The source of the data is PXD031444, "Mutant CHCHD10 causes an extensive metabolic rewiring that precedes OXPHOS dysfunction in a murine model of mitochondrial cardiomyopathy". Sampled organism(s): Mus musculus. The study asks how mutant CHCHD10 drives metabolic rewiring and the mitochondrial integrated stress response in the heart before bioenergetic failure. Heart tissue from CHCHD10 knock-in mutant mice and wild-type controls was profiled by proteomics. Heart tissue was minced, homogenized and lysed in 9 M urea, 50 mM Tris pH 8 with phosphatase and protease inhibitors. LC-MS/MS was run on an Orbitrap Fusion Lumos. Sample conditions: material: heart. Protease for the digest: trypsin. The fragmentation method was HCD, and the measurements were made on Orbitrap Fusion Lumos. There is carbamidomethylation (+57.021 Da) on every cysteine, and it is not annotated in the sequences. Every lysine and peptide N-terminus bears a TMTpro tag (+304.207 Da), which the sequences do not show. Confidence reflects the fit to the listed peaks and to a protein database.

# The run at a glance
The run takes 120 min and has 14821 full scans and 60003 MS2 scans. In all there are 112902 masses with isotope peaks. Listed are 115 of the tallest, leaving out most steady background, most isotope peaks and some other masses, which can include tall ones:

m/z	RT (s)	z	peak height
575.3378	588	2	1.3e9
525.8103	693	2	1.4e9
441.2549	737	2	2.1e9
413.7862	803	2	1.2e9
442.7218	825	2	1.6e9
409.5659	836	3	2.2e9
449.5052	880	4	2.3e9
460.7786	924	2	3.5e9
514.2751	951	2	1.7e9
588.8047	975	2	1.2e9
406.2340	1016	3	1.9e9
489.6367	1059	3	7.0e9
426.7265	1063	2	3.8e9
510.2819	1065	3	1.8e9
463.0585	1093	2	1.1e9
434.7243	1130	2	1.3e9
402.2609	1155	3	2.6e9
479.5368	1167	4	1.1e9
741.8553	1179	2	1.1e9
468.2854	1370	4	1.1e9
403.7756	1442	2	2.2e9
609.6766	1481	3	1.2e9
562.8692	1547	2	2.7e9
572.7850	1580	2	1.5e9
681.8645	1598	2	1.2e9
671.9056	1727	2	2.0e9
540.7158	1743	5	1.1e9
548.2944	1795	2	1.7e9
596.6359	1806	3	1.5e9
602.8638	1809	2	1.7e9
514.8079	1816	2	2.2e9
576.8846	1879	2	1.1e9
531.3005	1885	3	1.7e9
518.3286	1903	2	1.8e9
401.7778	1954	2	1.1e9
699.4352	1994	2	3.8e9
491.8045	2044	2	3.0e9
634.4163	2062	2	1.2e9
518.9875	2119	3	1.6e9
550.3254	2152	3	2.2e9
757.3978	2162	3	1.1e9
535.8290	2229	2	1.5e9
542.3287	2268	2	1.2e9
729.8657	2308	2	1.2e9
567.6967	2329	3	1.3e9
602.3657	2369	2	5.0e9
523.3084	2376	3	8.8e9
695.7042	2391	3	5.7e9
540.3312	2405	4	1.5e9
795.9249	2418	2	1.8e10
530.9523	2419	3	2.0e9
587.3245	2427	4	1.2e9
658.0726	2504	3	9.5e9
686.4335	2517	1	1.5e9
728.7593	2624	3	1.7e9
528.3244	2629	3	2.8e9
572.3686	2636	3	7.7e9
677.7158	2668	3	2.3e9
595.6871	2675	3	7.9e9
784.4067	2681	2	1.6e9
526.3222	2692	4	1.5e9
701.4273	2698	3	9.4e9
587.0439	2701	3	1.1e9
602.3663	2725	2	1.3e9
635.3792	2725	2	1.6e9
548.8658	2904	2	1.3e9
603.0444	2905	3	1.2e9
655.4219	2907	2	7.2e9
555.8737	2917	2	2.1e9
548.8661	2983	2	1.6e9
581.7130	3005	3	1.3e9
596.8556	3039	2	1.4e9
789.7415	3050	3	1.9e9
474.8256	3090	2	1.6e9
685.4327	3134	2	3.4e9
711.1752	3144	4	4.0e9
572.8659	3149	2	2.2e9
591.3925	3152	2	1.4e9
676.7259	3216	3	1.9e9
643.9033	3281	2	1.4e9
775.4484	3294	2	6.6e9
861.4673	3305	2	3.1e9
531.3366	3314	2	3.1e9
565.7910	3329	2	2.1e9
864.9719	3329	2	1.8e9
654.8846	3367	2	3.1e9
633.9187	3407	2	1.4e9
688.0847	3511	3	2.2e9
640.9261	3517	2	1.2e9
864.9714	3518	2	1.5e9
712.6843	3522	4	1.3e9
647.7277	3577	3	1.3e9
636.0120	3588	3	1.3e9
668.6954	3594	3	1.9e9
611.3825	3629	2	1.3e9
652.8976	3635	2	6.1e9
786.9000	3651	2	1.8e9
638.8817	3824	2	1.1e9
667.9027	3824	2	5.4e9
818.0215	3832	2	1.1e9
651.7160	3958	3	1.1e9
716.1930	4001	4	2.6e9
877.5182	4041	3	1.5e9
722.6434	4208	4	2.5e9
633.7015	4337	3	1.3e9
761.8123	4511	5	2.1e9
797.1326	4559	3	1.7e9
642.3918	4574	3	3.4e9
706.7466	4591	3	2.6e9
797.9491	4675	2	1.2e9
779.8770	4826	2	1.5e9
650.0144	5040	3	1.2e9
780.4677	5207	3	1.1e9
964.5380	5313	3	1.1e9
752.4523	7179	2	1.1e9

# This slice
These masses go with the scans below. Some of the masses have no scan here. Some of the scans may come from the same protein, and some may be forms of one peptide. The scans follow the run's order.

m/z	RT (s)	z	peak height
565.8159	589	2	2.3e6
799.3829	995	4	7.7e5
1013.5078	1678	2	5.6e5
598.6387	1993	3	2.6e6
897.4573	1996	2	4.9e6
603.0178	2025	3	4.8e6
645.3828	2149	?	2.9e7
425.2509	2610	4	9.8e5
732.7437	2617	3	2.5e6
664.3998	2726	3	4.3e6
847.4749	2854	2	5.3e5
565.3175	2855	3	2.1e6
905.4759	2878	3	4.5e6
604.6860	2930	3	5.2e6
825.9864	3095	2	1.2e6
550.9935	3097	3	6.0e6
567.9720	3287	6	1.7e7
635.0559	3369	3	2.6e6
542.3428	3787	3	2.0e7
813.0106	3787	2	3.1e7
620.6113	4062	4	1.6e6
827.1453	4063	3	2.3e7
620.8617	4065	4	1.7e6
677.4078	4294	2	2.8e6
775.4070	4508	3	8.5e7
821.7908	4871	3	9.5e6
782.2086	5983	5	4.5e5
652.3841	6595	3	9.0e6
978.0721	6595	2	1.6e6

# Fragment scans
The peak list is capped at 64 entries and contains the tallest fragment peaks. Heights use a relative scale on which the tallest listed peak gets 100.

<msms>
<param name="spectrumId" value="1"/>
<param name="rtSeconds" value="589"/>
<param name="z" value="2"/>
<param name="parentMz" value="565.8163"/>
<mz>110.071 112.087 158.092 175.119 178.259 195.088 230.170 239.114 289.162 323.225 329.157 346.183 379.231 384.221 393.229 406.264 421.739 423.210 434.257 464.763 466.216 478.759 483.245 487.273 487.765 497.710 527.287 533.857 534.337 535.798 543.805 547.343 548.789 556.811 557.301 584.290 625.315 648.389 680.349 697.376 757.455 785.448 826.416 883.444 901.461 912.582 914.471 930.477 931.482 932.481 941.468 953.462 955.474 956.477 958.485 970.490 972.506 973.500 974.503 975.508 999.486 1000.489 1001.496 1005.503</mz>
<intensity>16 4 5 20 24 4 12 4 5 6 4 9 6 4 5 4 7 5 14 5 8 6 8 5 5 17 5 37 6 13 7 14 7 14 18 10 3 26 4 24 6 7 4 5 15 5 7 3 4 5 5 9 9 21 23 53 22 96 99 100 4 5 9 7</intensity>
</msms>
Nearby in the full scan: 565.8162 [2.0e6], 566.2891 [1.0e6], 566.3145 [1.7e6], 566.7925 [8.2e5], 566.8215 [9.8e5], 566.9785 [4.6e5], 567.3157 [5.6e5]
What each peak is: y1 +R at 175.119 | y2 +N at 289.162 | y3 +G at 346.183 | y4 +H at 483.245 | y5 +T at 584.290 | y6 +I at 697.376 | b1 +E at 434.257 | b2 +I at 547.343 | b3 +T at 648.389 | b4 +H at 785.448 | b4 2+ at 393.229 | b5 2+ +G at 421.739 | b6 2+ +N at 478.759 | y1-NH3 at 158.092 | y3-NH3 at 329.157 | y4-NH3 at 466.216 | y6-NH3 at 680.349 | b4-H2O 2+ at 384.221 | a1 at 406.264 | a4 at 757.455 | precursor-H2O 2+ at 556.811 | precursor-NH3 2+ at 557.301 | imm H at 110.071 | imm R-NH3 at 112.087
Putative peptide: EITHGNR (almost certain, 99%)
Protein: Large ribosomal subunit protein mL49 (Mrpl49, Q9CQ40)

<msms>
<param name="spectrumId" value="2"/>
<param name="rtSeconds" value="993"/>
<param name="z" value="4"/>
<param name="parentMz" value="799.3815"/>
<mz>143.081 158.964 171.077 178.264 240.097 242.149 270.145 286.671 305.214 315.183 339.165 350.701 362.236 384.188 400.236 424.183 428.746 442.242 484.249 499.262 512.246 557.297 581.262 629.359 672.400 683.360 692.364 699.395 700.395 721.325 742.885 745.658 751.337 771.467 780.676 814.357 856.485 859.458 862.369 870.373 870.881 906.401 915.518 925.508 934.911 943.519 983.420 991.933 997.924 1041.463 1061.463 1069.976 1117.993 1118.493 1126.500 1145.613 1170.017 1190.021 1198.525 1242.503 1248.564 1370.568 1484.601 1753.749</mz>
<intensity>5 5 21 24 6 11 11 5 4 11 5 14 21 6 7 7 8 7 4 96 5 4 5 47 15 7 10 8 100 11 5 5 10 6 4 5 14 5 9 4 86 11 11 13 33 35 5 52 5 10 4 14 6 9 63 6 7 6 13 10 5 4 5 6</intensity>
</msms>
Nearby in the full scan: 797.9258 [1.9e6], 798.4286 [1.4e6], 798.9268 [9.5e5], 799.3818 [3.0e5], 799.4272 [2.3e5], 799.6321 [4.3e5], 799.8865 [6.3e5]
What each peak is: y4 at 442.242 | y5 +G at 499.262 | y15 2+ at 721.325 | y17 2+ +GE at 814.357 | y18 2+ +P[+15.9949] at 870.881 | y19 2+ +A at 906.401 | y20 2+ +G at 934.911 | y21 2+ +N at 991.933 | y22 2+ +V at 1041.463 | y23 2+ +G at 1069.976 | y24 2+ +P[+15.9949] at 1126.500 | y24 3+ at 751.337 | y25 2+ +S at 1170.017 | y26 2+ +G at 1198.525 | b1 +G at 362.236 | b4 +PP[+15.9949]G at 629.359 | b5 +A at 700.395 | b7 +VG at 856.485 | b8 +S at 943.519 | y18-NH3 2+ at 862.369 | y21-NH3 2+ at 983.420 | y23-NH3 2+ at 1061.463 | y24-NH3 2+ at 1117.993 | y26-NH3 2+ at 1190.021 | b8-H2O at 925.508 | a5 at 672.400 | a8 at 915.518 | internal P[+15.9949]G-CO at 143.081 | internal P[+15.9949]G at 171.077 | internal P[+15.9949]GV at 270.145 | internal PP[+15.9949]GA at 339.165 | internal P[+15.9949]GVN at 384.188 | internal P[+15.9949]GVNGA at 512.246 | whole tag at 305.214 | y24-NH3 2+ isotope at 1118.493
Putative peptide: GPP[+15.9949]GAVGSP[+15.9949]GVNGAP[+15.9949]GEAGRDGNP[+15.9949]GSDGPP[+15.9949]GR (more likely than not, 65%)
Protein: Collagen alpha-2(I) chain (Col1a2, Q01149), if the peptide is right

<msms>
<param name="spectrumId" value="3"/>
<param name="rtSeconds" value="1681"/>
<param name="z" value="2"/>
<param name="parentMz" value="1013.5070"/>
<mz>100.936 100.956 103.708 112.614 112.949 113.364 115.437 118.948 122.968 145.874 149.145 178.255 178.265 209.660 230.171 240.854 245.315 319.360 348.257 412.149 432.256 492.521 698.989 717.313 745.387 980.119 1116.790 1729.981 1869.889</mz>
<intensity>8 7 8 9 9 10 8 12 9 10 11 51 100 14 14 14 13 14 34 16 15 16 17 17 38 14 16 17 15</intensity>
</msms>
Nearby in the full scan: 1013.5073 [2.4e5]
What each peak is: y4 at 432.256 | y7 +PSE at 745.387
Putative peptide: NSSSAGSGSLEPSEGLSR (about even, 60%)
Protein: DDB1- and CUL4-associated factor 11 (Dcaf11, Q91VU6), if the peptide is right

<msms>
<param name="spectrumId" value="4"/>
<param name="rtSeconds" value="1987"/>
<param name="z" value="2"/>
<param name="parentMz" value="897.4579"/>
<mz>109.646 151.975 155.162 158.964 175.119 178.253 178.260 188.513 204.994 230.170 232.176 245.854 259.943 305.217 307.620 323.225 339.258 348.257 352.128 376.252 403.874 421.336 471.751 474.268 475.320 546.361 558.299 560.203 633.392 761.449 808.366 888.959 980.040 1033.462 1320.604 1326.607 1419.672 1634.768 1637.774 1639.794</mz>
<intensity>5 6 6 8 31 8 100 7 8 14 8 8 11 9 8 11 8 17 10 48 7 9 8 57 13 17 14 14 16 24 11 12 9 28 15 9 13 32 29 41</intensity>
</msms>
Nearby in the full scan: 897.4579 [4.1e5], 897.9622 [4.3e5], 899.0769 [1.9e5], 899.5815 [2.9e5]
What each peak is: y1 +R at 175.119 | y4 +AVE at 474.268 | y9 at 1033.462 | b1 +A at 376.252 | b2 +V at 475.320 | b3 +A at 546.361 | b4 +S at 633.392 | b5 +Q at 761.449 | a1 at 348.257 | internal PESMD at 560.203 | whole tag at 305.217
Putative peptide: AVASQPESMDAVER (almost certain, 99%)
Protein: 4'-phosphopantetheine phosphatase (Pank4, Q80YV4)

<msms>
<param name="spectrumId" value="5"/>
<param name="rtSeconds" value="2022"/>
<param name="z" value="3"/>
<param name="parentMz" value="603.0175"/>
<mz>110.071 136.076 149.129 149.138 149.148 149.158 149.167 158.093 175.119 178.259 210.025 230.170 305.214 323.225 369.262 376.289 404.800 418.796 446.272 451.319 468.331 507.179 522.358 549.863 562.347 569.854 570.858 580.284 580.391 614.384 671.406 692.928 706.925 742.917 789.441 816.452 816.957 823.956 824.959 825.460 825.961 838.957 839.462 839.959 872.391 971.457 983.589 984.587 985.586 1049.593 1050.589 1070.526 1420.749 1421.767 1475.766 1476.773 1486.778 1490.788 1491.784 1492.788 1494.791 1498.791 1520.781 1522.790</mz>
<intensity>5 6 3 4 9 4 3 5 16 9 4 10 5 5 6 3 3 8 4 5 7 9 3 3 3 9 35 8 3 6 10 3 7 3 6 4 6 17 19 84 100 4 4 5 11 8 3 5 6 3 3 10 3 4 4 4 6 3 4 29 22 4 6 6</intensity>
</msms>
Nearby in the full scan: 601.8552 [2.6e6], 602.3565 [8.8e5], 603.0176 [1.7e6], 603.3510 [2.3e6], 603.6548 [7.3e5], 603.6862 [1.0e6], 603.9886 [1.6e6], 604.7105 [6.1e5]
What each peak is: y1 +R at 175.119 | y5 at 580.284 | y7 +YE at 872.391 | y8 +V at 971.457 | y9 +V at 1070.526 | b1 2+ +K at 369.262 | b2 2+ +V at 418.796 | b3 2+ +V at 468.331 | b4 2+ +Y at 549.863 | b5 2+ +E at 614.384 | b6 2+ +N at 671.406 | b7 2+ +A at 706.925 | y1-NH3 at 158.093 | imm Y at 136.076 | whole tag at 305.214
Putative peptide: KVVYENAYGR (almost certain, 99%)
Protein: Thioredoxin reductase 1, cytoplasmic (Txnrd1, Q9JMH6)

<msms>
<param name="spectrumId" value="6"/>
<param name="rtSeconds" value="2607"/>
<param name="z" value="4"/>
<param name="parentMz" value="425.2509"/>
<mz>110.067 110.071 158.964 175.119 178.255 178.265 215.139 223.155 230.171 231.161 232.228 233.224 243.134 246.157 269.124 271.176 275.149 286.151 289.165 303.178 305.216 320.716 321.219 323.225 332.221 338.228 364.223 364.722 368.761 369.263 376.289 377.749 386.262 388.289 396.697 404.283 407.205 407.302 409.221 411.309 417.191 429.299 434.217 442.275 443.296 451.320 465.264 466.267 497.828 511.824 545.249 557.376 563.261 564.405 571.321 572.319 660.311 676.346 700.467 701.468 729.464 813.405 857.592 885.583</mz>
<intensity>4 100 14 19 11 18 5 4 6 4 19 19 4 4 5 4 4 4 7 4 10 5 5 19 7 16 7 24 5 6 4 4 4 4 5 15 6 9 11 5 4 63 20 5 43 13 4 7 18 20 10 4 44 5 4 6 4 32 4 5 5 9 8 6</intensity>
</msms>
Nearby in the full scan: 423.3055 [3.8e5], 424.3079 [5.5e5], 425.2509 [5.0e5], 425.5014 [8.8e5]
What each peak is: y1 +R at 175.119 | y2 +Q at 303.178 | y3 +M at 434.217 | y4 +E at 563.261 | y5 +L at 676.346 | y6 +H at 813.405 | y6 2+ at 407.205 | b1 2+ +R at 231.161 | b3 2+ +LT at 338.228 | b5 +PL at 885.583 | b5 2+ at 443.296 | b6 2+ +H at 511.824 | y2-NH3 at 286.151 | y3-NH3 at 417.191 | y4-H2O at 545.249 | b2-NH3 at 557.376 | b4-H2O 2+ at 377.749 | a5 at 857.592 | internal LT at 215.139 | internal LE at 243.134 | imm H at 110.071 | whole tag at 305.216
Putative peptide: RLTPLHLEMQR (almost certain, 99%)
Protein: Cell cycle and apoptosis regulator protein 2 (Ccar2, Q8VDP4)

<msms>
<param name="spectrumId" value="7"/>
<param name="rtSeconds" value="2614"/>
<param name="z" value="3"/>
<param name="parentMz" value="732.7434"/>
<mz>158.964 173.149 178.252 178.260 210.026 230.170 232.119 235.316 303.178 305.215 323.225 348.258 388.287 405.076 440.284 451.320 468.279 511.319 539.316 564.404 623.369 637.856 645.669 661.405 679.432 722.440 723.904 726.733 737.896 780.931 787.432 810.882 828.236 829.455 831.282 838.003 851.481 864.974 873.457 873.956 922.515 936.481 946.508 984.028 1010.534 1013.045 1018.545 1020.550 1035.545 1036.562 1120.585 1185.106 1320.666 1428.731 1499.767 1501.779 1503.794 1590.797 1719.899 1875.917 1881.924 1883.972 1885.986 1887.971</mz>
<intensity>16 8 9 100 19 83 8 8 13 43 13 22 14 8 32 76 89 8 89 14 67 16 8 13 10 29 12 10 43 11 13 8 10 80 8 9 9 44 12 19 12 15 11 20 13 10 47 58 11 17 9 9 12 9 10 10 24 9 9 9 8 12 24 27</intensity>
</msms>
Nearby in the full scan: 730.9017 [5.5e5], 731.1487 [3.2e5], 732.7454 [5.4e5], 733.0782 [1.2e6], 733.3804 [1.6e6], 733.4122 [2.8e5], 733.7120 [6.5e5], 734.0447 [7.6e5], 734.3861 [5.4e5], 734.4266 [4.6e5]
What each peak is: no ion series assigned
Putative peptide: unassigned

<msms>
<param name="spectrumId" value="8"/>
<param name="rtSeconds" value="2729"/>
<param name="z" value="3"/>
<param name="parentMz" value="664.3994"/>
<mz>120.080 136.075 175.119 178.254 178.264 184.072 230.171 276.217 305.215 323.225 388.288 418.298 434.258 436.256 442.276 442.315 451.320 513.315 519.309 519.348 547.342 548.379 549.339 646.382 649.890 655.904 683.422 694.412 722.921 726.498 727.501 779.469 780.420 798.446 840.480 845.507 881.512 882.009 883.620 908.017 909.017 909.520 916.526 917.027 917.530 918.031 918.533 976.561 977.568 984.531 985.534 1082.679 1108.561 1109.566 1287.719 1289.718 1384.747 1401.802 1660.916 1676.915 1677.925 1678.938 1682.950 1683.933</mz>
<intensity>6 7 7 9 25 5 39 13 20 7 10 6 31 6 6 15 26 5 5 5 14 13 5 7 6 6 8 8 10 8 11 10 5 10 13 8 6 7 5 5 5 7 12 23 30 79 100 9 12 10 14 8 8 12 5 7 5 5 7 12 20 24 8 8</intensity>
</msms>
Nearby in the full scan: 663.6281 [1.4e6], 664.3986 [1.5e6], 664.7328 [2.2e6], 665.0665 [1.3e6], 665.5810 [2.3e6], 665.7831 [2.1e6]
What each peak is: y1 +K at 451.320 | y2 +K at 883.620 | y2 2+ at 442.315 | y8 2+ at 722.921 | y9 2+ +I at 779.469 | b1 +E at 434.258 | b2 +I at 547.342 | b3 +F at 694.412 | b8 at 1108.561 | a2 at 519.348 | imm F at 120.080 | whole tag at 305.215
Putative peptide: EIFGGNADKK (almost certain, 99%)
Protein: Myoferlin (Myof, Q69ZN7)

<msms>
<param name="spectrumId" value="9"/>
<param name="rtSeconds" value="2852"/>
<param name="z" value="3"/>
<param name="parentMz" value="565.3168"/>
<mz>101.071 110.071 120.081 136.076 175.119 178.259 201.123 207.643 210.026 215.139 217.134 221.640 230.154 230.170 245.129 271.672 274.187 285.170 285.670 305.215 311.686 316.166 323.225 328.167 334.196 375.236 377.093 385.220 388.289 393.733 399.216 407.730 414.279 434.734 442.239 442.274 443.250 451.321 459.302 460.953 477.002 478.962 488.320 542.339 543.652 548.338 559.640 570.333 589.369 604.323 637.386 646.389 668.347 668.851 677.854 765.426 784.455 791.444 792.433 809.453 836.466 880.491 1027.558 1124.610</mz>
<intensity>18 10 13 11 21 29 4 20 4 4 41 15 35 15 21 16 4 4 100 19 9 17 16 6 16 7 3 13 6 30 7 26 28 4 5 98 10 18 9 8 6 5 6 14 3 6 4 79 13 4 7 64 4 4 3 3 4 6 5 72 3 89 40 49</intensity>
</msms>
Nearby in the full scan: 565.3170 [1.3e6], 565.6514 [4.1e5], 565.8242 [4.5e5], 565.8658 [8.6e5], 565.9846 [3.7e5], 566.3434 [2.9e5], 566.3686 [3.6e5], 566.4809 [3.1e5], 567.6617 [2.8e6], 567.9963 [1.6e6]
What each peak is: y1 +R at 175.119 | y2 +V at 274.187 | y3 +T at 375.236 | y4 +L at 488.320 | y5 +T at 589.369 | y6 +G at 646.389 | y7 +Y at 809.453 | y8 +A at 880.491 | y9 +F at 1027.558 | y10 +P at 1124.610 | b1 +H at 442.274 | b1 2+ at 221.640 | b2 +Q at 570.333 | b2 2+ at 285.670 | b3 2+ +P at 334.196 | b4 2+ +F at 407.730 | b5 2+ +A at 443.250 | y7-H2O at 791.444 | y7-NH3 at 792.433 | b4-NH3 2+ at 399.216 | b5-NH3 2+ at 434.734 | a1 at 414.279 | a2 at 542.339 | precursor-NH3 3+ at 559.640 | internal TV at 201.123 | internal TL at 215.139 | internal PF-CO at 217.134 | internal PF at 245.129 | internal PFA at 316.166 | imm Q at 101.071 | imm H at 110.071 | imm F at 120.081 | imm Y at 136.076 | whole tag at 305.215
Putative peptide: HQPFAYGTLTVR (almost certain, 99%)
Protein: 4'-phosphopantetheine phosphatase (Pank4, Q80YV4)

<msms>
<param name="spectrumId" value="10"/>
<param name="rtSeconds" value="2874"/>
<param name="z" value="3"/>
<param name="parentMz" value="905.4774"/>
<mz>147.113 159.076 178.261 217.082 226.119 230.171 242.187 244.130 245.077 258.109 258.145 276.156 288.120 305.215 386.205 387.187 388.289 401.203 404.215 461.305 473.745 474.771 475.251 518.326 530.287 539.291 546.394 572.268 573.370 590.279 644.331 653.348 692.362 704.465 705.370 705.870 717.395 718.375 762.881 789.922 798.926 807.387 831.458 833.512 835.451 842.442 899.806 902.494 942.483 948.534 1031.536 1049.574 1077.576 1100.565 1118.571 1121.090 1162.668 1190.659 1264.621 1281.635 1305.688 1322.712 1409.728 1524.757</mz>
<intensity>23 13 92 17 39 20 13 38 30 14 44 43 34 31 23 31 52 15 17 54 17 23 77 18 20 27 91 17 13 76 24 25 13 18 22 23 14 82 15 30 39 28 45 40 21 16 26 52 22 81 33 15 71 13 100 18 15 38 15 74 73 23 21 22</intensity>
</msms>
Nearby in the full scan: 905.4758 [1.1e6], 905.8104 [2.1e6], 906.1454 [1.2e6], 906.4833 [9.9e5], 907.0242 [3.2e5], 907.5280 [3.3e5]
What each peak is: no ion series assigned
Putative peptide: none found

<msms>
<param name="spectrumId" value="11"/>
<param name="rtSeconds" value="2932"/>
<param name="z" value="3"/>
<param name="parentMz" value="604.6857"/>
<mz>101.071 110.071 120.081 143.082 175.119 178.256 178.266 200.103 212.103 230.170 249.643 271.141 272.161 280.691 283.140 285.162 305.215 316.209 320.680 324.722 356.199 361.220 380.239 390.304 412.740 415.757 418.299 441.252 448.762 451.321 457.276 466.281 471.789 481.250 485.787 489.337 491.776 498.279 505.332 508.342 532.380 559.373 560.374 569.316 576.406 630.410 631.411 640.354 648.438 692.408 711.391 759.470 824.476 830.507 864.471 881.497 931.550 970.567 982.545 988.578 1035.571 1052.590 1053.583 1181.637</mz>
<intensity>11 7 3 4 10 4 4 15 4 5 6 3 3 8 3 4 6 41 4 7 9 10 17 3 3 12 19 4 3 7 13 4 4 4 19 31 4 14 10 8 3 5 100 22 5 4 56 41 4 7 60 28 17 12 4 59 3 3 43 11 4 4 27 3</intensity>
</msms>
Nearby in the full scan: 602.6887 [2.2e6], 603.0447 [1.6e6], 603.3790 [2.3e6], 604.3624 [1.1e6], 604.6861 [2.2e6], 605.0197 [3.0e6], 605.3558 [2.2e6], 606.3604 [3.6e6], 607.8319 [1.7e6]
What each peak is: y1 +R at 175.119 | y3 +SV at 361.220 | y4 +H at 498.279 | y4 2+ at 249.643 | y5 +A at 569.316 | y5 2+ at 285.162 | y6 +A at 640.354 | y6 2+ at 320.680 | y7 +A at 711.391 | y7 2+ at 356.199 | y8 +L at 824.476 | y8 2+ at 412.740 | y9 +G at 881.497 | y9 2+ at 441.252 | y10 +T at 982.545 | y10 2+ at 491.776 | y11 +A at 1053.583 | y12 +Q at 1181.637 | b1 +L at 418.299 | b2 +A at 489.337 | b3 +A at 560.374 | b4 +A at 631.411 | b5 +Q at 759.470 | b6 +A at 830.507 | b7 +T at 931.550 | b8 +G at 988.578 | y4-NH3 at 481.250 | y9-NH3 at 864.471 | y11-H2O at 1035.571 | b8-H2O at 970.567 | a1 at 390.304 | a3 at 532.380 | internal AA at 143.082 | internal AQ at 200.103 | internal AAQ at 271.141 | internal TGL at 272.161 | imm Q at 101.071 | imm H at 110.071 | whole tag at 305.215
Putative peptide: LAAAQATGLAAAHSVR (almost certain, 99%)
Protein: Biogenesis of lysosome-related organelles complex 1 subunit 3 (Bloc1s3, Q5U5M8)

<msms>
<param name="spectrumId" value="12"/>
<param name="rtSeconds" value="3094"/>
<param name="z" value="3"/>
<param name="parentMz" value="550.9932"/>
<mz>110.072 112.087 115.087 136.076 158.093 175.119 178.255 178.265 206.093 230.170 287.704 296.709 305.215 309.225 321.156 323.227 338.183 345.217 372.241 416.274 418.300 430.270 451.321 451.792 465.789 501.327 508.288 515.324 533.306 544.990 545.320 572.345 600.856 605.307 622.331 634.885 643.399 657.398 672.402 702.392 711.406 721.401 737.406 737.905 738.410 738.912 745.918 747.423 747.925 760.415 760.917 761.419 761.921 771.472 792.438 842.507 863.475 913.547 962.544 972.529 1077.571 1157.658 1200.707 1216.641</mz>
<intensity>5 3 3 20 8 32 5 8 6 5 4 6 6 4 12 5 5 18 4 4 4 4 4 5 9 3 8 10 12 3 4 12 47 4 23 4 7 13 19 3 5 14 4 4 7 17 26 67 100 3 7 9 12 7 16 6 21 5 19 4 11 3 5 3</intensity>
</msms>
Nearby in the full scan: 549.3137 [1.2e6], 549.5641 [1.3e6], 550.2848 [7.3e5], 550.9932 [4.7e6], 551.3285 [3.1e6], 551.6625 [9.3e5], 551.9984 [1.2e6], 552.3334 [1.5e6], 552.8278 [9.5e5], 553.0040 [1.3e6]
What each peak is: y1 +R at 175.119 | y2 +Y at 338.183 | y4 +GL at 508.288 | y5 +N at 622.331 | y6 +V at 721.401 | y7 +A at 792.438 | y8 +A at 863.475 | y9 +V at 962.544 | y10 +D at 1077.571 | b1 +L at 418.300 | b2 2+ +R at 287.704 | b3 2+ +D at 345.217 | b5 2+ +VA at 430.270 | b6 2+ +A at 465.789 | b7 2+ +V at 515.324 | b8 2+ +N at 572.345 | b9 +G at 1200.707 | b9 2+ at 600.856 | b10 2+ +L at 657.398 | y1-NH3 at 158.093 | y2-NH3 at 321.156 | y5-NH3 at 605.307 | y11-NH3 at 1216.641 | b3-NH3 at 672.402 | b4-NH3 at 771.472 | b5-NH3 at 842.507 | b6-NH3 at 913.547 | precursor-H2O 3+ at 544.990 | precursor-NH3 3+ at 545.320 | imm R-NH3 at 112.087 | imm Y at 136.076 | whole tag at 305.215
Putative peptide: LRDVAAVNGLYR (almost certain, 99%)
Protein: ER membrane protein complex subunit 10 (Emc10, Q3TAS6)

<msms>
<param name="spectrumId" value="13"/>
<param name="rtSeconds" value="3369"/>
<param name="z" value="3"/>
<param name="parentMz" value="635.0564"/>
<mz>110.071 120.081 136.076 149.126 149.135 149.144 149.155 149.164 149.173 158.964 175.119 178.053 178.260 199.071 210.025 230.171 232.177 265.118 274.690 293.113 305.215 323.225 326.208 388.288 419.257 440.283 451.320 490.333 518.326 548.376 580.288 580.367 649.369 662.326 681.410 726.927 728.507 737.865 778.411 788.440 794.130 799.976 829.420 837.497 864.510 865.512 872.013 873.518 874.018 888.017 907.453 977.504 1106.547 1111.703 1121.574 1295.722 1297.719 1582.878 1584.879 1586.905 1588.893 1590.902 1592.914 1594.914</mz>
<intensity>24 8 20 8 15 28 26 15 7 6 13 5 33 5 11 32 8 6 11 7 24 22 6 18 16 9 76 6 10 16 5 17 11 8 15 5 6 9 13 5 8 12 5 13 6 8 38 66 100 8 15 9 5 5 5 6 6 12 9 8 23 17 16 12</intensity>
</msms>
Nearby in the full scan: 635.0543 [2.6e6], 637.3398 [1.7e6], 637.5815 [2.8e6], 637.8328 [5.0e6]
What each peak is: y1 +K at 451.320 | b1 +N at 419.257 | b2 +V at 518.326 | b3 +M at 649.369 | b4 +E at 778.411 | b5 +E at 907.453 | b7 2+ +LK at 726.927 | a2 at 490.333 | whole tag at 305.215
Putative peptide: NVMEELKK (almost certain, 99%)
Protein: Ceramide transfer protein (Cert1, Q9EQG9)

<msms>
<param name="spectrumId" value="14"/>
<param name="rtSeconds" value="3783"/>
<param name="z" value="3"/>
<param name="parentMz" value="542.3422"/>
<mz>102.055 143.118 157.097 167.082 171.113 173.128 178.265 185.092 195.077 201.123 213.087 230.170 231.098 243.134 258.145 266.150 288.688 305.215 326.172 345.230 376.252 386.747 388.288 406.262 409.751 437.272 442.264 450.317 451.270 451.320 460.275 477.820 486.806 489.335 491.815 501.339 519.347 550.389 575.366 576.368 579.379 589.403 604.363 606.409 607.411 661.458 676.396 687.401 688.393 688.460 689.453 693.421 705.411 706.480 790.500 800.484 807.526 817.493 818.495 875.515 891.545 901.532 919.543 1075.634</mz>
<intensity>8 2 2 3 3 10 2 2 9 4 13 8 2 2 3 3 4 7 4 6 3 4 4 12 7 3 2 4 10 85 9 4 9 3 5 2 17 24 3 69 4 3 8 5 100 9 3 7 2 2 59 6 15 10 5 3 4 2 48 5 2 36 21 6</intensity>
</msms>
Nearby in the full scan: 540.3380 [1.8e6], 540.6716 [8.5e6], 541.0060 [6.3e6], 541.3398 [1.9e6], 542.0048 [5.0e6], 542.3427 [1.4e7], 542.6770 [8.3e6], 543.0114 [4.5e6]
What each peak is: y1 +K at 451.320 | y2 +V at 550.389 | y3 +G at 607.411 | y4 +V at 706.480 | y5 +T at 807.526 | b1 +T at 406.262 | b2 +I at 519.347 | b3 +G at 576.368 | b4 +L at 689.453 | b5 +E at 818.495 | b6 +T at 919.543 | b8 +VG at 1075.634 | y3-H2O at 589.403 | y4-NH3 2+ at 345.230 | y5-NH3 at 790.500 | y6-NH3 2+ at 460.275 | b2-H2O at 501.339 | b5-H2O at 800.484 | b6-H2O at 901.532 | a4 at 661.458 | a6 at 891.545 | internal IG-CO at 143.118 | internal VG at 157.097 | internal IG at 171.113 | internal TV-CO at 173.128 | internal TV at 201.123 | internal ET-H2O at 213.087 | internal ET at 231.098 | internal LE at 243.134 | internal TVG at 258.145 | imm E at 102.055 | whole tag at 305.215
Putative peptide: TIGLETVGVK (almost certain, 99%)
Protein: Thioredoxin reductase 1, cytoplasmic (Txnrd1, Q9JMH6)

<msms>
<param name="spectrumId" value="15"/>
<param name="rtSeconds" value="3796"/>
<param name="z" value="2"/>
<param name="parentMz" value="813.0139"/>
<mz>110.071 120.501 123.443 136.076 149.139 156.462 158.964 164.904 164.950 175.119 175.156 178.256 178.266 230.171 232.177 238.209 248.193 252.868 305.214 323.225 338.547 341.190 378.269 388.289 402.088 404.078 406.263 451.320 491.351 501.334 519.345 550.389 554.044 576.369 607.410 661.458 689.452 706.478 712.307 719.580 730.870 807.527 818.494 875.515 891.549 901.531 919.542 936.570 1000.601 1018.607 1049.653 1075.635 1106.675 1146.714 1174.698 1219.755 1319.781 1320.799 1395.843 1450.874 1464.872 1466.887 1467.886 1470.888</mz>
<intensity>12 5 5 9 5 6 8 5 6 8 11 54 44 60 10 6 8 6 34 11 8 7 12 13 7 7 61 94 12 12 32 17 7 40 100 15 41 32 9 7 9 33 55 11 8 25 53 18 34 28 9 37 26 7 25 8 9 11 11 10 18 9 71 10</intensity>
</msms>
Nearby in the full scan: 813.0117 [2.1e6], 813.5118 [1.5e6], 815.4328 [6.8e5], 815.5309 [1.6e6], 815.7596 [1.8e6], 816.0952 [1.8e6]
Same neutral mass as scan 14, at another charge and at about the same time. The peaks in common include that scan's b5, b6, b8, y1, y2, y3, y4 and y5.
What each peak is: y1 +K at 451.320 | y2 +V at 550.389 | y3 +G at 607.410 | y4 +V at 706.478 | y5 +T at 807.527 | y6 +E at 936.570 | y7 +L at 1049.653 | y8 +G at 1106.675 | y9 +I at 1219.755 | b1 +T at 406.263 | b2 +I at 519.345 | b3 +G at 576.369 | b4 +L at 689.452 | b5 +E at 818.494 | b6 +T at 919.542 | b7 +V at 1018.607 | b8 +G at 1075.635 | b9 +V at 1174.698 | b2-H2O at 501.334 | b6-H2O at 901.531 | b7-H2O at 1000.601 | a1 at 378.269 | a2 at 491.351 | a4 at 661.458 | a6 at 891.549 | a9 at 1146.714 | whole tag at 305.214
Putative peptide: TIGLETVGVK (almost certain, 99%)
Protein: Thioredoxin reductase 1, cytoplasmic (Txnrd1, Q9JMH6)

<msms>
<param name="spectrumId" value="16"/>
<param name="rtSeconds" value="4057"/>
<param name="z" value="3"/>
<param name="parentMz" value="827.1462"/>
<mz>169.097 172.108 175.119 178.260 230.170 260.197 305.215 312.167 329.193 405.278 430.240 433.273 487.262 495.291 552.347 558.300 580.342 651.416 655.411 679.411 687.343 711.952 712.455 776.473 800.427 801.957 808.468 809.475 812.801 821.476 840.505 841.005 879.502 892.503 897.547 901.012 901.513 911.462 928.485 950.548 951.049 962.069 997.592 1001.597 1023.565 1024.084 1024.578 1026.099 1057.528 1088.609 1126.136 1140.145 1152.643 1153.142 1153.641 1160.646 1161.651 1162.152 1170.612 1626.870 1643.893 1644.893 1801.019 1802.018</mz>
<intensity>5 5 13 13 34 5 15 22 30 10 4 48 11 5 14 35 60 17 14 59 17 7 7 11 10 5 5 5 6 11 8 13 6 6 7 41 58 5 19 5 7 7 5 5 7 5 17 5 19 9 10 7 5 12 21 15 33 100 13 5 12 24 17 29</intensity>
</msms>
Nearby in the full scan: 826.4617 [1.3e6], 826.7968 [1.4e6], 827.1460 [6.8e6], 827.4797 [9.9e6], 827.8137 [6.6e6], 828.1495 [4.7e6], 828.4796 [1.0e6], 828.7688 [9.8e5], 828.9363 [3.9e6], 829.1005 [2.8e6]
What each peak is: y1 +R at 175.119 | y3 +PG at 329.193 | y4 +T at 430.240 | y5 +G at 487.262 | y6 +A at 558.300 | y7 +E at 687.343 | y8 +I at 800.427 | y9 +Q at 928.485 | y10 +E at 1057.528 | y11 +I at 1170.612 | y12 2+ +K at 801.957 | y14 +PT at 1801.019 | y14 2+ at 901.012 | y15 2+ +V at 950.548 | y16 2+ +F at 1024.084 | b1 +Q at 433.273 | b2 +F at 580.342 | b3 +V at 679.411 | b6 2+ +PTK at 655.411 | b7 2+ +I at 711.952 | b9 2+ +EQ at 840.505 | y3-NH3 at 312.167 | y9-NH3 at 911.462 | y14-NH3 2+ at 892.503 | a1 at 405.278 | a2 at 552.347 | a3 at 651.416 | precursor-NH3 3+ at 821.476 | internal PTKIEQ at 1001.597 | whole tag at 305.215 | b7 2+ isotope at 712.455 | b9 2+ isotope at 841.005 | y14 2+ isotope at 901.513 | y15 2+ isotope at 951.049 | y14 isotope at 1802.018
Putative peptide: QFVPTKIEQIEAGTPGR (almost certain, 99%)
Protein: Thioredoxin reductase 1, cytoplasmic (Txnrd1, Q9JMH6)

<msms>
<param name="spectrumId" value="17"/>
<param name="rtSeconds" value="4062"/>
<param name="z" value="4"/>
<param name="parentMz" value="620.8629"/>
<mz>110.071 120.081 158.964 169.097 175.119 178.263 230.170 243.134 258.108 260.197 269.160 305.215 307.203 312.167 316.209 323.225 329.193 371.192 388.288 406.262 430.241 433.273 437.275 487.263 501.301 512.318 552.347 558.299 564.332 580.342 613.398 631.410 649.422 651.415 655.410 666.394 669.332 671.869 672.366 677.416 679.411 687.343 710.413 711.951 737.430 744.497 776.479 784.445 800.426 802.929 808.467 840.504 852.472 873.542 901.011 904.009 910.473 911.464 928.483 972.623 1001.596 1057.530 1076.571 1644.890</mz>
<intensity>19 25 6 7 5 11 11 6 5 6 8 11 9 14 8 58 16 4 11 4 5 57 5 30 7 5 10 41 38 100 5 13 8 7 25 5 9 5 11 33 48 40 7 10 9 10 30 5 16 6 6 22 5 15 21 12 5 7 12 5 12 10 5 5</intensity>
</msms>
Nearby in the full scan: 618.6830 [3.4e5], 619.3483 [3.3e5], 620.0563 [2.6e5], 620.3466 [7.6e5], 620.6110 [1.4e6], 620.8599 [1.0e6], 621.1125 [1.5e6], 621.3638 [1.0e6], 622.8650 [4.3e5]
What each peak is: y1 +R at 175.119 | y3 +PG at 329.193 | y4 +T at 430.241 | y5 +G at 487.263 | y6 +A at 558.299 | y7 +E at 687.343 | y8 +I at 800.426 | y9 +Q at 928.483 | y10 +E at 1057.530 | y14 2+ at 901.011 | b1 +Q at 433.273 | b2 +F at 580.342 | b3 +V at 679.411 | b6 2+ +PTK at 655.410 | b7 2+ +I at 711.951 | b8 2+ +E at 776.479 | b9 2+ +Q at 840.504 | y3-NH3 at 312.167 | y7-H2O at 669.332 | y9-H2O at 910.473 | y9-NH3 at 911.464 | a2 at 552.347 | a3 at 651.415 | internal IE at 243.134 | internal EQ at 258.108 | internal IEQ at 371.192 | internal PTK-H2O at 613.398 | internal PTK at 631.410 | internal PTKI at 744.497 | internal PTKIE at 873.542 | internal PTKIEQ at 1001.596 | imm F at 120.081 | whole tag at 305.215
Putative peptide: QFVPTKIEQIEAGTPGR as its M+1 isotope (almost certain, 99%)
Protein: Thioredoxin reductase 1, cytoplasmic (Txnrd1, Q9JMH6)

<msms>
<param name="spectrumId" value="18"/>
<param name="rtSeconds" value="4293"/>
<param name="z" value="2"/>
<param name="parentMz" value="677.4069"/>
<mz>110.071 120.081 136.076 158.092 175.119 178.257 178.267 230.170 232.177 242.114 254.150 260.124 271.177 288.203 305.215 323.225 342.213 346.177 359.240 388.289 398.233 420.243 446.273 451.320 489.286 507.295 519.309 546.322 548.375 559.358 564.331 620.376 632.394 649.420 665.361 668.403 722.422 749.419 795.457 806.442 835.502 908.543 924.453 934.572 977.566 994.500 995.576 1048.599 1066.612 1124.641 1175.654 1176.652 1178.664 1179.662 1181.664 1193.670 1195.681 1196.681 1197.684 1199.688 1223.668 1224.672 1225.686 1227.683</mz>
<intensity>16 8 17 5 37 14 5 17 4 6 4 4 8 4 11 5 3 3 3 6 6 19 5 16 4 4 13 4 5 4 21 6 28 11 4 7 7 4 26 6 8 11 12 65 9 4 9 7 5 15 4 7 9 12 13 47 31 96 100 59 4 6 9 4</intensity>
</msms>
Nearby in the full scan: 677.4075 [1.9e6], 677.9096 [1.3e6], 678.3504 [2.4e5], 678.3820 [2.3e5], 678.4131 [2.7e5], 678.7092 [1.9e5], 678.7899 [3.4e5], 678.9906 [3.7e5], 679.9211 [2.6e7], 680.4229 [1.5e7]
What each peak is: y1 +R at 175.119 | y2 +I at 288.203 | y3 +A at 359.240 | y4 +S at 446.273 | y5 +L at 559.358 | y6 +Y at 722.422 | y7 +L at 835.502 | y8 +V at 934.572 | b1 +D at 420.243 | b2 +V at 519.309 | b3 +L at 632.394 | b4 +Y at 795.457 | b5 +L at 908.543 | b6 +S at 995.576 | b7 +A at 1066.612 | y1-NH3 at 158.092 | y2-NH3 at 271.177 | y3-NH3 at 342.213 | b6-H2O at 977.566 | b7-H2O at 1048.599 | precursor-H2O 2+ at 668.403 | imm Y at 136.076 | whole tag at 305.215
Putative peptide: DVLYLSAIR (almost certain, 99%)
Protein: Ceramide transfer protein (Cert1, Q9EQG9)

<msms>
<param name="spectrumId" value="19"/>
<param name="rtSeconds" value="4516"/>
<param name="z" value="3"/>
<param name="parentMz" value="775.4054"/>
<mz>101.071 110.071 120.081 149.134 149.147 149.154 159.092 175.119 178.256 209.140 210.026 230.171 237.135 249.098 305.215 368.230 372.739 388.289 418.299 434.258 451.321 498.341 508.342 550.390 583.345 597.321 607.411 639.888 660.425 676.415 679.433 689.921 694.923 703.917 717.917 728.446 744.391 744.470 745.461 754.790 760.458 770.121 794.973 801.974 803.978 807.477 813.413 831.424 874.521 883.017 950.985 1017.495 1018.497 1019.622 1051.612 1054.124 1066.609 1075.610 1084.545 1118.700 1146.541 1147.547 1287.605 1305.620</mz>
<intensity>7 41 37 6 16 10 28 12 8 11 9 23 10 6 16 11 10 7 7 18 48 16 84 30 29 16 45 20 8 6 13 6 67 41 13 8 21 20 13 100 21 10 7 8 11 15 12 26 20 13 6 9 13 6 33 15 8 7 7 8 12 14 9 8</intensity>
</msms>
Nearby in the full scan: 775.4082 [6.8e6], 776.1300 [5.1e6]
What each peak is: y1 +K at 451.321 | y2 +G at 508.342 | y3 +V at 607.411 | y4 +H at 744.470 | y4 2+ at 372.739 | b1 +E at 434.258 | b2 +Y at 597.321 | b3 +F at 744.391 | b4 +S at 831.424 | b5 +W at 1017.495 | b6 +E at 1146.541 | b4-H2O at 813.413 | imm Q at 101.071 | imm H at 110.071 | imm F at 120.081 | imm W at 159.092 | whole tag at 305.215 | b5 isotope at 1018.497 | b6 isotope at 1147.547
Putative peptide: EYFSWEGTFQHVGK as its M+1 isotope (highly likely, 90%)
Protein: Elongation factor 1-gamma (Eef1g, Q9D8N0)

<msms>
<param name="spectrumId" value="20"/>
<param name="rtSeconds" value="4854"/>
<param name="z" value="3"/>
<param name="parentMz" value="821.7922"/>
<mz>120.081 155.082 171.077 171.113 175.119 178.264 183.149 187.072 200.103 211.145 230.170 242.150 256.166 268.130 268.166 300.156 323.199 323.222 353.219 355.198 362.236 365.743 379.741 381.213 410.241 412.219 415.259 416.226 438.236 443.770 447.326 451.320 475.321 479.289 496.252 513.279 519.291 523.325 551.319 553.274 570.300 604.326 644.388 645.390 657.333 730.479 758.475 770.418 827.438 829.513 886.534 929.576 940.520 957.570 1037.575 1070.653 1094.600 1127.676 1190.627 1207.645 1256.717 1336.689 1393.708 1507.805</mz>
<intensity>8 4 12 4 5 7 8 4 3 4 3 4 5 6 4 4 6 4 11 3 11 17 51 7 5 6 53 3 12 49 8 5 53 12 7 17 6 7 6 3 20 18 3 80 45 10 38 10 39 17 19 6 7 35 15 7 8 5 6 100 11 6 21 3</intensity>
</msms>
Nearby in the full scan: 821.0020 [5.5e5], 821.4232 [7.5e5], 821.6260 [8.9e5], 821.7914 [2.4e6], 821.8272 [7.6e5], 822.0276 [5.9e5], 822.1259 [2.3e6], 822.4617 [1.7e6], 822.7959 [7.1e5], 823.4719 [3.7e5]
What each peak is: y1 +R at 175.119 | y4 +P[+15.9949]GA at 416.226 | y5 +P at 513.279 | y6 +G at 570.300 | y7 +S at 657.333 | y8 +I at 770.418 | y9 +G at 827.438 | y10 +L at 940.520 | y11 +P at 1037.575 | y11 2+ at 519.291 | y12 +G at 1094.600 | y13 +P[+15.9949] at 1207.645 | y13 2+ at 604.326 | y14 +E at 1336.689 | y15 +G at 1393.708 | b1 +G at 362.236 | b2 +L at 475.321 | b4 +P[+15.9949]G at 645.390 | b5 +I at 758.475 | b6 +A at 829.513 | b7 +G at 886.534 | b8 +A at 957.570 | b9 +L at 1070.653 | b10 +G at 1127.676 | b11 +E at 1256.717 | y4-NH3 2+ at 200.103 | y5-NH3 at 496.252 | y6-NH3 at 553.274 | y13-NH3 at 1190.627 | a2 at 447.326 | a5 at 730.479 | a8 at 929.576 | internal GP at 155.082 | internal P[+15.9949]G at 171.077 | internal GI at 171.113 | internal PL-CO at 183.149 | internal GE at 187.072 | internal PL at 211.145 | internal GIA at 242.150 | internal P[+15.9949]GP at 268.130 | internal GPL at 268.166 | internal LGE at 300.156 | internal P[+15.9949]GIA at 355.198 | internal P[+15.9949]GPL at 381.213 | internal P[+15.9949]GIAG at 412.219 | internal P[+15.9949]GPLG at 438.236 | internal P[+15.9949]GPLGI at 551.319
Putative peptide: GLP[+15.9949]GIAGALGEP[+15.9949]GPLGISGPP[+15.9949]GAR (more likely than not, 75%)
Protein: Collagen alpha-2(I) chain (Col1a2, Q01149), if the peptide is right

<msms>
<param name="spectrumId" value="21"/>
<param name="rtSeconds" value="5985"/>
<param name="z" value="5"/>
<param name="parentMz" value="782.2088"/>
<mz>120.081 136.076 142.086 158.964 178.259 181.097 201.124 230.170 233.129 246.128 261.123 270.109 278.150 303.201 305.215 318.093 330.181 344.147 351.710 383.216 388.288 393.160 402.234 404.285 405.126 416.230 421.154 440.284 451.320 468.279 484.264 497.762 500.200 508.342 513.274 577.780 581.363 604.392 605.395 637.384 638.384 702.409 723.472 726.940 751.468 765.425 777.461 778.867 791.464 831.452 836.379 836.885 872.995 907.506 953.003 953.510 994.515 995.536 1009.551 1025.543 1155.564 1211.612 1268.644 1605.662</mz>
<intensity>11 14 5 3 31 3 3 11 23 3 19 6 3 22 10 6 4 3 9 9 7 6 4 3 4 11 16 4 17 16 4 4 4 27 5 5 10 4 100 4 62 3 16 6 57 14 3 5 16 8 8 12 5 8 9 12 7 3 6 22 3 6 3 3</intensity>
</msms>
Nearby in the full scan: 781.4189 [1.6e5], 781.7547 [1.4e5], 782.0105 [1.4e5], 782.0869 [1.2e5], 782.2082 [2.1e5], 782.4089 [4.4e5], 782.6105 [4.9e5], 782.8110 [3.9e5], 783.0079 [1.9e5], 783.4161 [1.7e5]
What each peak is: y1 +K at 451.320 | y2 +G at 508.342 | y3 +P at 605.395 | y3 2+ at 303.201 | y4 +C at 765.425 | y4 2+ at 383.216 | y6 +PY at 1025.543 | y6 2+ at 513.274 | b1 +Y at 468.279 | b2 +L at 581.363 | b3 +G at 638.384 | b4 +I at 751.468 | b8 2+ at 726.940 | b9 2+ +E at 791.464 | b10 2+ +Y at 872.995 | b11 2+ +C at 953.003 | b12 2+ +I at 1009.551 | b16 2+ at 1211.612 | a1 at 440.284 | a4 at 723.472 | internal IS at 201.124 | internal PY-CO at 233.129 | internal PY at 261.123 | internal PGD at 270.109 | internal SDD at 318.093 | internal DDL at 344.147 | internal SSDD at 405.126 | internal PYC at 421.154 | internal PGDK at 702.409 | internal PGDKE at 831.452 | internal PGDKEY at 994.515 | imm F at 120.081 | imm Y at 136.076 | whole tag at 305.215 | b11 2+ isotope at 953.510
Putative peptide: YLGIPGDKEYCISSDDLFSLPYCPGK (almost certain, 99%)
Protein: Thioredoxin reductase 1, cytoplasmic (Txnrd1, Q9JMH6)

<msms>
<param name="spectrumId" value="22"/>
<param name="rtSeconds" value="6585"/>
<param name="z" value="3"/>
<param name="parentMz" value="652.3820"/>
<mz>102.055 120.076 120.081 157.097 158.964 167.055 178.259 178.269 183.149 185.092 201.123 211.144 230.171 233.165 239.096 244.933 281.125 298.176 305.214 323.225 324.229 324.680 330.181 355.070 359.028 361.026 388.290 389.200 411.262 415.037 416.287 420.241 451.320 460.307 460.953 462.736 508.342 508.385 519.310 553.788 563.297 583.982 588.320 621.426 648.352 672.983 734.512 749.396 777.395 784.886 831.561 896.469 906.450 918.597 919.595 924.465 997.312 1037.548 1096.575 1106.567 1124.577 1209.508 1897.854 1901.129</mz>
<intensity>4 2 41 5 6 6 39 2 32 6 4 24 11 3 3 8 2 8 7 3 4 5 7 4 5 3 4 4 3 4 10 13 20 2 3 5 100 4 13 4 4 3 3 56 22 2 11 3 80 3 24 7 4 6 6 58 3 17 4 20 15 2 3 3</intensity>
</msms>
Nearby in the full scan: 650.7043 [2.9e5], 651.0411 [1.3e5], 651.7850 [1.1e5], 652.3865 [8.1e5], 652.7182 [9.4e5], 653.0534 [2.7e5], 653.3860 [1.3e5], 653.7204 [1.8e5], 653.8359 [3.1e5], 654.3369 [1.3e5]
What each peak is: y1 +K at 451.320 | y2 +G at 508.342 | y3 +L at 621.426 | y4 +L at 734.512 | y5 +P at 831.561 | y5 2+ at 416.287 | y6 +S at 918.597 | b1 +D at 420.241 | b2 +V at 519.310 | b3 +E at 648.352 | b4 +E at 777.395 | b5 +F at 924.465 | b6 +L at 1037.548 | b7 +S at 1124.577 | b5-H2O at 906.450 | b7-H2O at 1106.567 | a4 at 749.396 | a5 at 896.469 | internal SP-CO at 157.097 | internal PL-CO at 183.149 | internal SP at 185.092 | internal LS at 201.123 | internal PL at 211.144 | internal LSP at 298.176 | internal PLL at 324.229 | internal LSPL at 411.262 | imm E at 102.055 | imm F at 120.081 | whole tag at 305.214 | y6 isotope at 919.595
Putative peptide: DVEEFLSPLLGK (almost certain, 99%)
Protein: Large ribosomal subunit protein mL49 (Mrpl49, Q9CQ40)

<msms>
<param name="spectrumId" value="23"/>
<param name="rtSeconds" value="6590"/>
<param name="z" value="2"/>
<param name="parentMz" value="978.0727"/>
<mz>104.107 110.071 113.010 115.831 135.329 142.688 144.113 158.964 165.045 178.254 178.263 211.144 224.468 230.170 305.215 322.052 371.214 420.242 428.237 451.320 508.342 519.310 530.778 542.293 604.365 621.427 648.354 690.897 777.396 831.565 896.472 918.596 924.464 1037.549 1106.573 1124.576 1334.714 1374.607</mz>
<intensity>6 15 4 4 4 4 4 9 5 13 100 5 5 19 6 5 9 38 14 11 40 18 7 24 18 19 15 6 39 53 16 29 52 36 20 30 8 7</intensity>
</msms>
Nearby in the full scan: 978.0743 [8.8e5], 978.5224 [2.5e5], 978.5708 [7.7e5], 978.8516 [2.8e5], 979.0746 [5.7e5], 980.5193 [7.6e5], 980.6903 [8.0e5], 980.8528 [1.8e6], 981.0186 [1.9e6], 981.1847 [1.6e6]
The same neutral mass as scan 22, at another charge and at about the same time. The peaks in common include scan 22's b5, b6, b7, y1, y2, y3, y5 and y6.
What each peak is: y1 +K at 451.320 | y2 +G at 508.342 | y3 +L at 621.427 | y5 +PL at 831.565 | y6 +S at 918.596 | b1 +D at 420.242 | b2 +V at 519.310 | b3 +E at 648.354 | b4 +E at 777.396 | b5 +F at 924.464 | b6 +L at 1037.549 | b7 +S at 1124.576 | b9 +PL at 1334.714 | b7-H2O at 1106.573 | a5 at 896.472 | internal PL at 211.144 | whole tag at 305.215
Putative peptide: DVEEFLSPLLGK (almost certain, 99%)
Protein: Large ribosomal subunit protein mL49 (Mrpl49, Q9CQ40)

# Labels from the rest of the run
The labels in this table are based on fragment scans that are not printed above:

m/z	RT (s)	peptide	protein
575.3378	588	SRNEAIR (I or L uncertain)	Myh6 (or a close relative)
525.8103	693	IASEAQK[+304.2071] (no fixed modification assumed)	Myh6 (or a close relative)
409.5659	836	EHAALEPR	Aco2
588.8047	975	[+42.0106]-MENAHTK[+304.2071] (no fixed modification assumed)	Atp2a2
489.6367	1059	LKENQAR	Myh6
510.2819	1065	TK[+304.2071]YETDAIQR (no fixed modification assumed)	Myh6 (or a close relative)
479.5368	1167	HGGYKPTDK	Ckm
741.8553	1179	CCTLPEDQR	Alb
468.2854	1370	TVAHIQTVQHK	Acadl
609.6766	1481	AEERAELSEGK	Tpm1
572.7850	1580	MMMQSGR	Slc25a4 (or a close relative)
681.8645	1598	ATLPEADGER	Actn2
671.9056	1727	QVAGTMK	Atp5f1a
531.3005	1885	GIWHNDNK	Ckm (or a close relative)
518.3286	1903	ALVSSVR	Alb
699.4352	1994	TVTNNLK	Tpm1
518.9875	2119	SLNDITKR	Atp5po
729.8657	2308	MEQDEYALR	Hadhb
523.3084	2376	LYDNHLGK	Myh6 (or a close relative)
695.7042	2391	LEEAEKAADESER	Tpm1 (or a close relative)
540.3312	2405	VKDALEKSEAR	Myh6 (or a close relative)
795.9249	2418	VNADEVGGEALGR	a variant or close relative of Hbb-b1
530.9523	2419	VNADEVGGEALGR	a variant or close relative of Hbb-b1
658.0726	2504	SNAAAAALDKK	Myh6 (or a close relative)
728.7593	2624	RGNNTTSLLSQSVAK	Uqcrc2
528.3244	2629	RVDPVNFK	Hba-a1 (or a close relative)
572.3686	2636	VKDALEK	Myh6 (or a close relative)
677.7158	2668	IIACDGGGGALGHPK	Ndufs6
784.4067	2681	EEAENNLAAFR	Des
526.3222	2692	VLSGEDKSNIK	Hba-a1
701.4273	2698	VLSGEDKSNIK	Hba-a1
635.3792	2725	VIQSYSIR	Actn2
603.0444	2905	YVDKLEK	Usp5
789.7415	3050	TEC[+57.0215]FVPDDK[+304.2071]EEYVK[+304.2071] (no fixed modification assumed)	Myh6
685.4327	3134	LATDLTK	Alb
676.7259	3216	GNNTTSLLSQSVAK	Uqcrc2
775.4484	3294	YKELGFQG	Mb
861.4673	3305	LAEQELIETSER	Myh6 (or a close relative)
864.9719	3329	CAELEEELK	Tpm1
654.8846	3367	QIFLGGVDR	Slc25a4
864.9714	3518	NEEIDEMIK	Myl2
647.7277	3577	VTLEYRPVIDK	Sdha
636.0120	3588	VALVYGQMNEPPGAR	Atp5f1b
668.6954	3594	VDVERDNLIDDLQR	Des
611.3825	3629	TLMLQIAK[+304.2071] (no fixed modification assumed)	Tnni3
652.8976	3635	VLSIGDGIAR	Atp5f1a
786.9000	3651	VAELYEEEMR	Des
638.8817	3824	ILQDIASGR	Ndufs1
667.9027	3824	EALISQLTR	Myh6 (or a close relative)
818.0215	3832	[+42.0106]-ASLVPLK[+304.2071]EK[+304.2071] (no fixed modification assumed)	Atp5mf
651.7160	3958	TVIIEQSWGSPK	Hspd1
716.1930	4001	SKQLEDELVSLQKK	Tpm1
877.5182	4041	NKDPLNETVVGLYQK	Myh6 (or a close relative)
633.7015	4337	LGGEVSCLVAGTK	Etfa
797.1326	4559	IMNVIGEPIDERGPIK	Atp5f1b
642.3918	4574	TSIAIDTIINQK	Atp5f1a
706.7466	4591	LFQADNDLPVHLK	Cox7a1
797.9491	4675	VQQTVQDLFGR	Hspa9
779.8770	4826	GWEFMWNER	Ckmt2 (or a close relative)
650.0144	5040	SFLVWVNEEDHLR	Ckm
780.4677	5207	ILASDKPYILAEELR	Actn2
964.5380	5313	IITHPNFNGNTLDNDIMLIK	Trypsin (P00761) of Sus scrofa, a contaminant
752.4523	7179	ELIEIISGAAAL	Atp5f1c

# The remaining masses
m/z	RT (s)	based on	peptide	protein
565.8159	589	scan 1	EITHGNR	Mrpl49
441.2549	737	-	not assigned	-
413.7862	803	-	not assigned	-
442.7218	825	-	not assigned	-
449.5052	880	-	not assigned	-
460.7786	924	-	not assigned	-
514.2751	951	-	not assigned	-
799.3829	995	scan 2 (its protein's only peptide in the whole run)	GPP[+15.9949]GAVGSP[+15.9949]GVNGAP[+15.9949]GEAGRDGNP[+15.9949]GSDGPP[+15.9949]GR (uncertain)	Col1a2, if the peptide is right (rests on one peptide)
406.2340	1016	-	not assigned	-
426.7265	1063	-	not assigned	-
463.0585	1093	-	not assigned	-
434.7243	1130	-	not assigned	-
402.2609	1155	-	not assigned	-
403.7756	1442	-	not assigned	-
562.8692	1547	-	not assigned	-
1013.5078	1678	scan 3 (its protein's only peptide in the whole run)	NSSSAGSGSLEPSEGLSR (uncertain)	Dcaf11, if the peptide is right (rests on one peptide)
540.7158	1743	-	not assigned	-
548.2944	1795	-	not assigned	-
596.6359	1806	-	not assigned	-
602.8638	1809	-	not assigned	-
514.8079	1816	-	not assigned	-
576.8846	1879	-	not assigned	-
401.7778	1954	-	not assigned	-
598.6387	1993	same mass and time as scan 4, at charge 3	AVASQPESMDAVER	Pank4
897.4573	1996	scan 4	AVASQPESMDAVER	Pank4
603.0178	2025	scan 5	KVVYENAYGR	Txnrd1
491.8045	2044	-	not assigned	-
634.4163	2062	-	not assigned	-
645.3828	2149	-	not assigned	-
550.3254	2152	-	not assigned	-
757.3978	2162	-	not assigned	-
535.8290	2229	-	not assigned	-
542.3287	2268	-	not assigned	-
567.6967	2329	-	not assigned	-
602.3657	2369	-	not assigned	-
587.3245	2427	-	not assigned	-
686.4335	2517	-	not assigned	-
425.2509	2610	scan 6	RLTPLHLEMQR	Ccar2
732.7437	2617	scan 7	not assigned	-
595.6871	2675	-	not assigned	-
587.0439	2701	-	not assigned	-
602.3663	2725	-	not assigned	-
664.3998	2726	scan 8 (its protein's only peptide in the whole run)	EIFGGNADKK	Myof (rests on one peptide)
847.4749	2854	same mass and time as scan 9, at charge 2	HQPFAYGTLTVR	Pank4
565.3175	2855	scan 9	HQPFAYGTLTVR	Pank4
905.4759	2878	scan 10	not assigned	-
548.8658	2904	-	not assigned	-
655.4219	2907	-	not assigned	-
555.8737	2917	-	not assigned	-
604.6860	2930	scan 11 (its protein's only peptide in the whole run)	LAAAQATGLAAAHSVR	Bloc1s3 (rests on one peptide)
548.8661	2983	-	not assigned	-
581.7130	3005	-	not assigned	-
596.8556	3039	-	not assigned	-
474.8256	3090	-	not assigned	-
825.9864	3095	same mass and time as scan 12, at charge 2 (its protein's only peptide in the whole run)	LRDVAAVNGLYR	Emc10 (rests on one peptide)
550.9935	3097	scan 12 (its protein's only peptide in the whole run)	LRDVAAVNGLYR	Emc10 (rests on one peptide)
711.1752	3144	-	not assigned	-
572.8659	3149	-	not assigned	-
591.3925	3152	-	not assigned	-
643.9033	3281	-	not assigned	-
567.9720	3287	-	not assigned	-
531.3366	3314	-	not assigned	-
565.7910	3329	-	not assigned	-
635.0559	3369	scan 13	NVMEELKK	Cert1
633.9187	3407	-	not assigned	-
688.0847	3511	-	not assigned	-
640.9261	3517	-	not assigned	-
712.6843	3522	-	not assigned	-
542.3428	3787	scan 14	TIGLETVGVK	Txnrd1
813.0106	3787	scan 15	TIGLETVGVK	Txnrd1
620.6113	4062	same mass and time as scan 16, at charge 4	QFVPTKIEQIEAGTPGR	Txnrd1
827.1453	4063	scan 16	QFVPTKIEQIEAGTPGR	Txnrd1
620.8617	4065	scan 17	QFVPTKIEQIEAGTPGR as its M+1 isotope	Txnrd1
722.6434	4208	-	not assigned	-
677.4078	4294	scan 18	DVLYLSAIR	Cert1
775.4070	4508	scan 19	EYFSWEGTFQHVGK as its M+1 isotope	Eef1g
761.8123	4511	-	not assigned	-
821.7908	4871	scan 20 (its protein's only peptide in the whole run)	GLP[+15.9949]GIAGALGEP[+15.9949]GPLGISGPP[+15.9949]GAR (uncertain)	Col1a2, if the peptide is right (rests on one peptide)
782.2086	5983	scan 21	YLGIPGDKEYCISSDDLFSLPYCPGK	Txnrd1
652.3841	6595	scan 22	DVEEFLSPLLGK	Mrpl49
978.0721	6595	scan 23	DVEEFLSPLLGK	Mrpl49

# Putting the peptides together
- Scans 1, 22 and 23: 2 peptides of Large ribosomal subunit protein mL49 (Mrpl49, Q9CQ40). These scans cover residues 99-105 and 123-134 of its 166 residues.
- Scans 4 and 9: 2 peptides of 4'-phosphopantetheine phosphatase (Pank4, Q80YV4). These scans cover residues 463-476 and 493-504 of its 820 residues.
- Scans 5, 14, 15, 16, 17 and 21: 4 peptides of Thioredoxin reductase 1, cytoplasmic (Txnrd1, Q9JMH6). These scans cover residues 238-247, 281-306, 364-380 and 413-422 of its 613 residues.
- Scans 13 and 18: 2 peptides of Ceramide transfer protein (Cert1, Q9EQG9). These scans cover residues 293-300 and 505-513 of its 624 residues.